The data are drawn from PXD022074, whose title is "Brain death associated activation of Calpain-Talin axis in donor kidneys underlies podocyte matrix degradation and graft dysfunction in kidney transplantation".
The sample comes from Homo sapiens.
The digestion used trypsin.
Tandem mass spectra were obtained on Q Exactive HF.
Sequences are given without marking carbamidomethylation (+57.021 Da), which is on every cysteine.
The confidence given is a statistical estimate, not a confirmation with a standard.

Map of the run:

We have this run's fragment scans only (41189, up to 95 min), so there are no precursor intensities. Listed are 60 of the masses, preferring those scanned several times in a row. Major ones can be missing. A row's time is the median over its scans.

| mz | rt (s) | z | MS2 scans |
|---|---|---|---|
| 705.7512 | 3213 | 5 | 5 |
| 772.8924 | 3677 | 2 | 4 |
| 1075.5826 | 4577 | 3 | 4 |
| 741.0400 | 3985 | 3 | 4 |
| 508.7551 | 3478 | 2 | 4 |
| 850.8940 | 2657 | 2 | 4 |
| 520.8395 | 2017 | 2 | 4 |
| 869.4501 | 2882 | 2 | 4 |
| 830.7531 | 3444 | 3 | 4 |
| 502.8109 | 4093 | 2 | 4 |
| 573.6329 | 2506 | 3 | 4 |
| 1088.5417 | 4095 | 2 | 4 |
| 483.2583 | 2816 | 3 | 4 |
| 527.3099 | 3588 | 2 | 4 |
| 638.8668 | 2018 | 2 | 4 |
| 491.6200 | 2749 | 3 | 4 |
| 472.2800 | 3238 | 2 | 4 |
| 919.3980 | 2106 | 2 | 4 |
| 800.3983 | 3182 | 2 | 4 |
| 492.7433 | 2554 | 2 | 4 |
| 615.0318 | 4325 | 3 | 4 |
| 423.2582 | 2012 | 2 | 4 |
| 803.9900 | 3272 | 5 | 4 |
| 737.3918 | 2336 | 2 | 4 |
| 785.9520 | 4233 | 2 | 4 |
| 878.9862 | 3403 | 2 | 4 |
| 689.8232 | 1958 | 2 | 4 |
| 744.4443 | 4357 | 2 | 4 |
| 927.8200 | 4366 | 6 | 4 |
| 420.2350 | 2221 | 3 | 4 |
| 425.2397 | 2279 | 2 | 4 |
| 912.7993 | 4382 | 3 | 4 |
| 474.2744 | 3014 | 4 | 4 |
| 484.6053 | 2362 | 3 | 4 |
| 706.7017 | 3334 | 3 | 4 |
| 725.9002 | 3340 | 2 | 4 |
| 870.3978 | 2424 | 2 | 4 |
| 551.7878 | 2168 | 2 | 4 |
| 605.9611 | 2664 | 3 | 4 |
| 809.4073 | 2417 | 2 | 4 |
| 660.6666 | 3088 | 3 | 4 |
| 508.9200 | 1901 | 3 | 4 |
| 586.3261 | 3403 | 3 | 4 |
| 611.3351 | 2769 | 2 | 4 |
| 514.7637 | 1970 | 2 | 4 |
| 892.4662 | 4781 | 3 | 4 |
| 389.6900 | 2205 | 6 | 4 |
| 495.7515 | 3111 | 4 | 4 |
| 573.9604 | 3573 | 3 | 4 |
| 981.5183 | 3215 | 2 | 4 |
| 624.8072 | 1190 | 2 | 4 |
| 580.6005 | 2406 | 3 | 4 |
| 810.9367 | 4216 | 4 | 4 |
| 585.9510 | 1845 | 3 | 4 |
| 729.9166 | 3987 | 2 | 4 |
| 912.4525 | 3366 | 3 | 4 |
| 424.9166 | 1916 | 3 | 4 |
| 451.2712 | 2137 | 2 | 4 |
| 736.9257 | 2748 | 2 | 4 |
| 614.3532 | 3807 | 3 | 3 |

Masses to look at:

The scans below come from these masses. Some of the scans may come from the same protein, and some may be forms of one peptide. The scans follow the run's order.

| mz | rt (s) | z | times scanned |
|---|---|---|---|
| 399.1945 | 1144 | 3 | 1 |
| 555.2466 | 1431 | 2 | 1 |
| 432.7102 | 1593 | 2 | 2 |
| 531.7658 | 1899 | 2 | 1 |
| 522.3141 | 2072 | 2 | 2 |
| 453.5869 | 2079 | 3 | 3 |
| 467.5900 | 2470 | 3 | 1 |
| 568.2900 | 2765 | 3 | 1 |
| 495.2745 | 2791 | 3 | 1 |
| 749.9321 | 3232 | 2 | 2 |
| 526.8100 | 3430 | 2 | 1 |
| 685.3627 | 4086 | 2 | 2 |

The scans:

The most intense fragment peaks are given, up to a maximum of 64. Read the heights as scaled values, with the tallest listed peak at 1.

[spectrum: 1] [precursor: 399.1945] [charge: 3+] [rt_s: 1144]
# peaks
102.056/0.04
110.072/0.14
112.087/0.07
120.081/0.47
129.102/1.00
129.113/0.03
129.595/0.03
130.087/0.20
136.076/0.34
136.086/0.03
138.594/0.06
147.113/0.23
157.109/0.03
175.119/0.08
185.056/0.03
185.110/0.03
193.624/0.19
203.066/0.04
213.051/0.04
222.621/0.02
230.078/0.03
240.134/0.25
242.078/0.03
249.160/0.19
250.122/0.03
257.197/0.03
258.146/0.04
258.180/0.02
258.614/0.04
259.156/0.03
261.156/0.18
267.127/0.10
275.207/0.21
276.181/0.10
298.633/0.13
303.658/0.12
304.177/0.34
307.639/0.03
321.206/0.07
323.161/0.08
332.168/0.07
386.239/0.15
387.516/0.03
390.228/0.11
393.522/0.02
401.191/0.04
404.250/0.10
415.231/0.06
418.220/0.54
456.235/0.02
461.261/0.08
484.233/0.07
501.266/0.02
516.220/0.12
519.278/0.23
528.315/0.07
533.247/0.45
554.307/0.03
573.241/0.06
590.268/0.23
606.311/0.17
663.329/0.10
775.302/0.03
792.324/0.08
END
What it could be: {"RFNDGSDEKK": "near certain"}
From: ATP synthase F(1) complex subunit alpha, mitochondrial (ATP5F1A, P25705)
Ion assignments:
147.113  y1
275.207  y2
404.250  y3
519.278  y4
606.311  y5
303.658  y5(2+)
663.329  y6
332.168  y6(2+)
304.177  b2
418.220  b3
533.247  b4
267.127  b4(2+)
590.268  b5
792.324  b7
129.102  y1-H2O
130.087  y1-NH3
257.197  y2-H2O
258.180  y2-NH3
129.595  y2-NH3(2+)
386.239  y3-H2O
193.624  y3-H2O(2+)
501.266  y4-H2O
323.161  y6-H2O(2+)
401.191  b3-NH3
516.220  b4-NH3
258.614  b4-NH3(2+)
573.241  b5-NH3
775.302  b7-NH3
129.113  a1
276.181  a2
390.228  a3
393.522  precursor-NH3(3+)
185.056  int. SD-H2O
203.066  int. SD
230.078  int. ND
240.134  int. EK-H2O
258.146  int. EK
102.056  imm. E
112.087  imm. R-NH3
120.081  imm. F

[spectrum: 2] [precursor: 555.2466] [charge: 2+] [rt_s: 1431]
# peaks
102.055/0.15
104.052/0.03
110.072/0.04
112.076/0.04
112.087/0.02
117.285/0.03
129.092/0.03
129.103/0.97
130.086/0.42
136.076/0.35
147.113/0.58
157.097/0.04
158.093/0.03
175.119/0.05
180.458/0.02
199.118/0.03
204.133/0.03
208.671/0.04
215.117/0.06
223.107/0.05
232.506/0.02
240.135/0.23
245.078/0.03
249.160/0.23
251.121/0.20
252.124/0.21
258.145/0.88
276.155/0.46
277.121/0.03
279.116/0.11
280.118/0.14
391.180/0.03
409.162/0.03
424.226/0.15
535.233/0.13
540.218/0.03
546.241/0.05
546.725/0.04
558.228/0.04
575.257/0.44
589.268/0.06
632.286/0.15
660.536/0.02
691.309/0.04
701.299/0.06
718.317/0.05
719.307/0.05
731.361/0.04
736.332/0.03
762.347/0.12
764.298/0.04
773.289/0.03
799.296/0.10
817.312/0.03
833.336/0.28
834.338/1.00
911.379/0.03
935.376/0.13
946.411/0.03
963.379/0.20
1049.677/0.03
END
What it could be: {"[Acetyl]-RFNDGSDEK": "very likely"}
From: ATP synthase F(1) complex subunit alpha, mitochondrial (ATP5F1A, P25705)
Ion assignments:
147.113  y1
276.155  y2
391.180  y3
535.233  y5
764.298  y7
911.379  y8
199.118  b1
575.257  b4
632.286  b5
719.307  b6
834.338  b7
963.379  b8
129.103  y1-H2O
130.086  y1-NH3
258.145  y2-H2O
558.228  b4-NH3
701.299  b6-H2O
817.312  b7-NH3
409.162  b7-NH3(2+)
546.241  precursor-H2O(2+)
546.725  precursor-NH3(2+)
245.078  int. DE
102.055  imm. E
112.087  imm. R-NH3

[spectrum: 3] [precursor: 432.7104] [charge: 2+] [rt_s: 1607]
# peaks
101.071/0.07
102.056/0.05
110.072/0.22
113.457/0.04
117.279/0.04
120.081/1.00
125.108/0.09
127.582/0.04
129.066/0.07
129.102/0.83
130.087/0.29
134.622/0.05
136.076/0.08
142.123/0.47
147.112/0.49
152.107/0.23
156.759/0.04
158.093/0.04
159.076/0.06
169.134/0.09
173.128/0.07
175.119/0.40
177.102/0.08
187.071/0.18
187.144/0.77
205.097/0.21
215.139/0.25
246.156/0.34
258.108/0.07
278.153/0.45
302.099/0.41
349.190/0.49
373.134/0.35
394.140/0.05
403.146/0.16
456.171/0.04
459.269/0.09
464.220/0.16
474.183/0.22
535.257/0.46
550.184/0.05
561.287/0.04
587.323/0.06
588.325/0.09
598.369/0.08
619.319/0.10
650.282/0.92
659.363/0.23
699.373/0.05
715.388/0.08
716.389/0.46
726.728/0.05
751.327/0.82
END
What it could be: {"LTDADAMK": "near certain"}
From: ATP synthase F(1) complex subunit alpha, mitochondrial (ATP5F1A, P25705)
Ion assignments:
147.112  y1
278.153  y2
349.190  y3
464.220  y4
535.257  y5
650.282  y6
751.327  y7
215.139  b2
129.102  y1-H2O
130.087  y1-NH3
187.144  a2
159.076  int. DA-CO
187.071  int. DA
258.108  int. ADA
302.099  int. DAD
373.134  int. DADA
403.146  int. TDAD

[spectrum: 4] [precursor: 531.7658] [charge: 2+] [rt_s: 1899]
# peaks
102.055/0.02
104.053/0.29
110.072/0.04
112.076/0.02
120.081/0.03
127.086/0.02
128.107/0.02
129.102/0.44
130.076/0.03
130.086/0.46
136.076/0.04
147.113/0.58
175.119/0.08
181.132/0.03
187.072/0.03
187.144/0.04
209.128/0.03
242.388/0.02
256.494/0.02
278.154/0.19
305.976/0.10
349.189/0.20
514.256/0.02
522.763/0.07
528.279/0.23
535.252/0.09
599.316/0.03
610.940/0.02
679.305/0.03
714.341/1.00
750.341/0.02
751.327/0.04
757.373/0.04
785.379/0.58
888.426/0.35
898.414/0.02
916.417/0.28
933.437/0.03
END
Relative to scan 3, the neutral mass is about 198.11 Da heavier. Shared peaks include that scan's y1, y2, y3, y5 and y7.
What it could be: {"[Acetyl]-RLTDADAMK": "likely"}
From: ATP synthase F(1) complex subunit alpha, mitochondrial (ATP5F1A, P25705), if the peptide is right
Ion assignments:
147.113  y1
278.154  y2
349.189  y3
535.252  y5
751.327  y7
528.279  b4
599.316  b5
714.341  b6
785.379  b7
916.417  b8
129.102  y1-H2O
130.086  y1-NH3
898.414  b8-H2O
888.426  a8
522.763  precursor-H2O(2+)
187.072  int. DA
104.053  imm. M

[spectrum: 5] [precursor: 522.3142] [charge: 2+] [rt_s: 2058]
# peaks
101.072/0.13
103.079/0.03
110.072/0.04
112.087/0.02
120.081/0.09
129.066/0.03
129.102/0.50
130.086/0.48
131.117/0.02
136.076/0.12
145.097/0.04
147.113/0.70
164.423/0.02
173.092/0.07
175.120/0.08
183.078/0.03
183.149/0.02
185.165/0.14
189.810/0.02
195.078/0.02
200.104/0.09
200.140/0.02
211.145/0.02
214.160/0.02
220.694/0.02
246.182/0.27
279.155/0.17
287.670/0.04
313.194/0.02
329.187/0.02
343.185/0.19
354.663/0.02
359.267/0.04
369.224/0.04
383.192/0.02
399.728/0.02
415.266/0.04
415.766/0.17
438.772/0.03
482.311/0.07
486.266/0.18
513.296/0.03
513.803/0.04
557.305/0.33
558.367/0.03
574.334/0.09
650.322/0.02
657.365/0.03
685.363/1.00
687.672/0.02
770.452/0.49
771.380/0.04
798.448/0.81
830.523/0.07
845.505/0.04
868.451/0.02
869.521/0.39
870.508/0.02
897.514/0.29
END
What it could be: {"[Acetyl]-RSTVAQLVK": "likely"}
From: ATP synthase F(1) complex subunit alpha, mitochondrial (ATP5F1A, P25705), if the peptide is right
Ion assignments:
147.113  y1
246.182  y2
359.267  y3
558.367  y5
845.505  y8
486.266  b4
557.305  b5
279.155  b5(2+)
685.363  b6
343.185  b6(2+)
798.448  b7
399.728  b7(2+)
897.514  b8
129.102  y1-H2O
130.086  y1-NH3
657.365  a6
770.452  a7
869.521  a8
513.803  precursor-NH3(2+)
200.104  int. AQ
101.072  imm. Q
112.087  imm. R-NH3

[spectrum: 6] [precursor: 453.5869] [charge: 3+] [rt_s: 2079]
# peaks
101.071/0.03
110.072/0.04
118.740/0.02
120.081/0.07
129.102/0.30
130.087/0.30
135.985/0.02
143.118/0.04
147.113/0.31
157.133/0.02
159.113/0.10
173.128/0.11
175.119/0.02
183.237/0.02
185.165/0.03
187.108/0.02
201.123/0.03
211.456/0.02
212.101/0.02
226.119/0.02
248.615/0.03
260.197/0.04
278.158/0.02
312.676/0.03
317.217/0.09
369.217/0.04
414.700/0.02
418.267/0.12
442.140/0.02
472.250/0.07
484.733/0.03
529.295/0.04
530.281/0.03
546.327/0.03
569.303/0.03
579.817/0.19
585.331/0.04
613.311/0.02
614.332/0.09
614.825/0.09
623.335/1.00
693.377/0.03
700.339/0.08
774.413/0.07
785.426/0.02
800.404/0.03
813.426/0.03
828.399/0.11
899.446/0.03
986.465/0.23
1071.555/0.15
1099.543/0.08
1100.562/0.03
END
What it could be: {"ISVREPMQTGIK": "near certain"}
From: ATP synthase F(1) complex subunit alpha, mitochondrial (ATP5F1A, P25705)
Ion assignments:
147.113  y1
260.197  y2
317.217  y3
159.113  y3(2+)
418.267  y4
546.327  y5
774.413  y7
530.281  y9(2+)
579.817  y10(2+)
623.335  y11(2+)
201.123  b2
585.331  b5
813.426  b7
1099.543  b10
129.102  y1-H2O
130.087  y1-NH3
529.295  y5-NH3
614.332  y11-H2O(2+)
614.825  y11-NH3(2+)
173.128  a2
785.426  a7
1071.555  a10
187.108  int. SV
472.250  int. SVRE
101.071  imm. Q

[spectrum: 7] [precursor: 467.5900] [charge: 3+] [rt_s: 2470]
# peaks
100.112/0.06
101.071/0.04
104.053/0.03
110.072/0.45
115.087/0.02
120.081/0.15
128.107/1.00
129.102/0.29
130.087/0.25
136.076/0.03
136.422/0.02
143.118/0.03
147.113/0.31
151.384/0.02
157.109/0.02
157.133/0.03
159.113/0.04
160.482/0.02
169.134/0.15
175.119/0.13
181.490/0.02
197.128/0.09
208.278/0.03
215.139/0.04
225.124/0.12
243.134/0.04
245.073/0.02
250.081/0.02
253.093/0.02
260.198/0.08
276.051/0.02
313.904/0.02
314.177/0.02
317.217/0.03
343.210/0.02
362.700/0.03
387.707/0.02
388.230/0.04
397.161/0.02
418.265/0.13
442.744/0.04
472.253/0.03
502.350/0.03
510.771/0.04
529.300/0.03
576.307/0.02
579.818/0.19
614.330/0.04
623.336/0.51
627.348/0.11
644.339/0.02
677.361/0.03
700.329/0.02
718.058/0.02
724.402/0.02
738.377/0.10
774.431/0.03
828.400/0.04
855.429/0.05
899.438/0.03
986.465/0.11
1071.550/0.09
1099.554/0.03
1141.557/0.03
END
Relative to scan 6, the neutral mass is about 42.01 Da heavier. Recurring here: scan 6's y1, y2, y3, y3(2+), y4, y7, y10(2+) and y11(2+). Shifted by that mass: that scan's b2 to 243.134, b5 to 627.348, b7 to 855.429, b10 to 1141.557.
What it could be: {"[Acetyl]-ISVREPMQTGIK": "very likely"}
From: ATP synthase F(1) complex subunit alpha, mitochondrial (ATP5F1A, P25705)
Ion assignments:
147.113  y1
260.198  y2
317.217  y3
159.113  y3(2+)
418.265  y4
677.361  y6
774.431  y7
387.707  y7(2+)
579.818  y10(2+)
623.336  y11(2+)
243.134  b2
627.348  b5
314.177  b5(2+)
724.402  b6
362.700  b6(2+)
855.429  b7
1141.557  b10
129.102  y1-H2O
130.087  y1-NH3
529.300  y5-NH3
614.330  y11-H2O(2+)
225.124  b2-H2O
128.107  a1
215.139  a2
343.210  int. SVR
472.253  int. SVRE
101.071  imm. Q
104.053  imm. M

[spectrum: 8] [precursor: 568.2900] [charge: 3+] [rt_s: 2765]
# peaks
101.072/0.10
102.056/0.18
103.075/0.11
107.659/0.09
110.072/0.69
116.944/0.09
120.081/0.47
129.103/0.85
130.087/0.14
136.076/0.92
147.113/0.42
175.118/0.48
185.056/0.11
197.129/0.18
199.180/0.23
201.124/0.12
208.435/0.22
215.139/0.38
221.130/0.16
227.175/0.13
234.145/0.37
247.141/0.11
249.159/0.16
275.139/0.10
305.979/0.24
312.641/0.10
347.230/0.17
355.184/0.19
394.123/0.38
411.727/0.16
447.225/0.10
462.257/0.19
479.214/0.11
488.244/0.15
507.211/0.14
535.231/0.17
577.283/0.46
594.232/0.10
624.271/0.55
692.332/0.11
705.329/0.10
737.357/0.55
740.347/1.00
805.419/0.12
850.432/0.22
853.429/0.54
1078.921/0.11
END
What it could be: {"DN[Deamidated]GKHALIIYDDLSK": "very likely"}
From: ATP synthase F(1) complex subunit alpha, mitochondrial (ATP5F1A, P25705)
Ion assignments:
147.113  y1
234.145  y2
347.230  y3
462.257  y4
577.283  y5
740.347  y6
853.429  y7
624.271  b6
312.641  b6(2+)
737.357  b7
850.432  b8
129.103  y1-H2O
130.087  y1-NH3
535.231  b5-H2O
199.180  int. LI-CO
201.124  int. LS
227.175  int. LI
394.123  int. YDD
507.211  int. IYDD
110.072  imm. H
136.076  imm. Y

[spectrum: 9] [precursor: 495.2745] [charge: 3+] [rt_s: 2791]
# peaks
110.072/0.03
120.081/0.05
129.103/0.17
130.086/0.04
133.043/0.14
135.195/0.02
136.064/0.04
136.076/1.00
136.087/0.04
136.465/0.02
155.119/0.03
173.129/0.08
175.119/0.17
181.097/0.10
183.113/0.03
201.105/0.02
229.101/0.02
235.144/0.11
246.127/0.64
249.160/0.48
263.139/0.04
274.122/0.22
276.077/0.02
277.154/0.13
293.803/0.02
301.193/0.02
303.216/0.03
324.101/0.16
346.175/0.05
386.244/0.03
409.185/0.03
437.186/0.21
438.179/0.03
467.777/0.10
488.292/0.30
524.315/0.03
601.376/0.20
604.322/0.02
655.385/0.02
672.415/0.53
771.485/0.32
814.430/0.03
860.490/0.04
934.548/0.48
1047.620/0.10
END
What it could be: {"LYCIYVAIGQKR": "near certain"}
From: ATP synthase F(1) complex subunit alpha, mitochondrial (ATP5F1A, P25705)
Ion assignments:
175.119  y1
303.216  y2
488.292  y4
601.376  y5
301.193  y5(2+)
672.415  y6
771.485  y7
386.244  y7(2+)
934.548  y8
467.777  y8(2+)
1047.620  y9
524.315  y9(2+)
277.154  b2
437.186  b3
655.385  y6-NH3
249.160  a2
409.185  a3
235.144  int. YV-CO
246.127  int. CI-CO
263.139  int. YV
274.122  int. CI
324.101  int. YC
133.043  imm. C(cam)
136.076  imm. Y

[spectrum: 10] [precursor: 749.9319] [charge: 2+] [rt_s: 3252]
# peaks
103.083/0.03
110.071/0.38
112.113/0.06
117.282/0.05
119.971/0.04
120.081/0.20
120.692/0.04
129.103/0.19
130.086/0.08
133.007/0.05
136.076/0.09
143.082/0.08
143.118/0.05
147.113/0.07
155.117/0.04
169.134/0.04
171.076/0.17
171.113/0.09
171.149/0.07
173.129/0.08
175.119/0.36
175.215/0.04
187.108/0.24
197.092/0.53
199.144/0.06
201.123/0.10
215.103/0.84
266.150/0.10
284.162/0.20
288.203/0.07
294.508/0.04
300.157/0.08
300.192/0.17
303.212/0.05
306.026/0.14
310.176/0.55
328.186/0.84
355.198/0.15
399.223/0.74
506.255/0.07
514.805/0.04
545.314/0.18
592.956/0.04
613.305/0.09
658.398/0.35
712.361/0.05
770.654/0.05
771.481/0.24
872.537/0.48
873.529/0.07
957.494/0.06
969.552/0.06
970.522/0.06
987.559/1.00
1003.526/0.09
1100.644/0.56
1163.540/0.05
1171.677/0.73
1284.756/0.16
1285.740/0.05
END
What it could be: {"[Delta:H(2)C(2)]-TSIAIDTIINQKR": "very likely"}
From: ATP synthase F(1) complex subunit alpha, mitochondrial (ATP5F1A, P25705)
Ion assignments:
175.119  y1
303.212  y2
545.314  y4
658.398  y5
771.481  y6
872.537  y7
987.559  y8
1100.644  y9
1171.677  y10
1284.756  y11
215.103  b2
328.186  b3
399.223  b4
969.552  y8-H2O
970.522  y8-NH3
197.092  b2-H2O
310.176  b3-H2O
187.108  a2
300.192  a3
173.129  int. SI-CO
201.123  int. SI
300.157  int. AID

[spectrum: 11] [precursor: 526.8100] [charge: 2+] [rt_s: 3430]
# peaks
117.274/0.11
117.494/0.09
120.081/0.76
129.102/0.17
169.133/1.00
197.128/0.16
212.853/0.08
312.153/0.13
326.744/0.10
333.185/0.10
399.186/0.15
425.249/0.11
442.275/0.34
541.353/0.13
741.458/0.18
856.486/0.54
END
What it could be: {"[Delta:H(2)C(2)]-AVDSLVPIGR": "very likely"}
From: ATP synthase F(1) complex subunit alpha, mitochondrial (ATP5F1A, P25705)
Ion assignments:
442.275  y4
741.458  y7
856.486  y8
197.128  b2
312.153  b3
399.186  b4
425.249  y4-NH3
169.133  a2

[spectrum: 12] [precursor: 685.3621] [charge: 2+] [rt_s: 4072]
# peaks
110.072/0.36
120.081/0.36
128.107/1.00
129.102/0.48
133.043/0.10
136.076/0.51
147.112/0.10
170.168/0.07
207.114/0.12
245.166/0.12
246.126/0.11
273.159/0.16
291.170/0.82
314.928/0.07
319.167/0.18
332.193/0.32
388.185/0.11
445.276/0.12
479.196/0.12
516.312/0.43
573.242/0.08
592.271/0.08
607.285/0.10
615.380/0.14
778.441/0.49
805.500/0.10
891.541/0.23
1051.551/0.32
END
What it could be: {"[Acetyl]-LYCIYVAIGQK": "very likely"}
From: ATP synthase F(1) complex subunit alpha, mitochondrial (ATP5F1A, P25705)
Ion assignments:
147.112  y1
332.193  y3
445.276  y4
516.312  y5
615.380  y6
778.441  y7
891.541  y8
1051.551  y9
319.167  b2
479.196  b3
592.271  b4
129.102  y1-H2O
128.107  a1
291.170  a2
133.043  imm. C(cam)
136.076  imm. Y

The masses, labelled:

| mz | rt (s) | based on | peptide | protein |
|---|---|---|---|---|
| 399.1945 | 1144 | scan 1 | RFNDGSDEKK | ATP5F1A |
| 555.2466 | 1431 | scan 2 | [Acetyl]-RFNDGSDEK | ATP5F1A |
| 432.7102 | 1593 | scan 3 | LTDADAMK | ATP5F1A |
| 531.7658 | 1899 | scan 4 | [Acetyl]-RLTDADAMK (uncertain) | ATP5F1A, if the peptide is right |
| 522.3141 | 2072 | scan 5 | [Acetyl]-RSTVAQLVK (uncertain) | ATP5F1A, if the peptide is right |
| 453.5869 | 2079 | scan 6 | ISVREPMQTGIK | ATP5F1A |
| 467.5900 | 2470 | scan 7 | [Acetyl]-ISVREPMQTGIK | ATP5F1A |
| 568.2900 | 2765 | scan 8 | DN[Deamidated]GKHALIIYDDLSK | ATP5F1A |
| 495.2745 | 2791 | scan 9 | LYCIYVAIGQKR | ATP5F1A |
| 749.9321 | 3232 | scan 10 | [Delta:H(2)C(2)]-TSIAIDTIINQKR | ATP5F1A |
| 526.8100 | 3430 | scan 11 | [Delta:H(2)C(2)]-AVDSLVPIGR | ATP5F1A |
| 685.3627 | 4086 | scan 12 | [Acetyl]-LYCIYVAIGQK | ATP5F1A |

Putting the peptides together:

- Scans 1, 2, 3, 6, 7, 8, 9, 10, 11 and 12: 9 peptides of ATP synthase F(1) complex subunit alpha, mitochondrial (ATP5F1A, P25705). These scans cover residues 183-204, 219-240, 242-253, 263-270 and 302-316 of its 553 residues. Scans 4 and 5 may belong here too.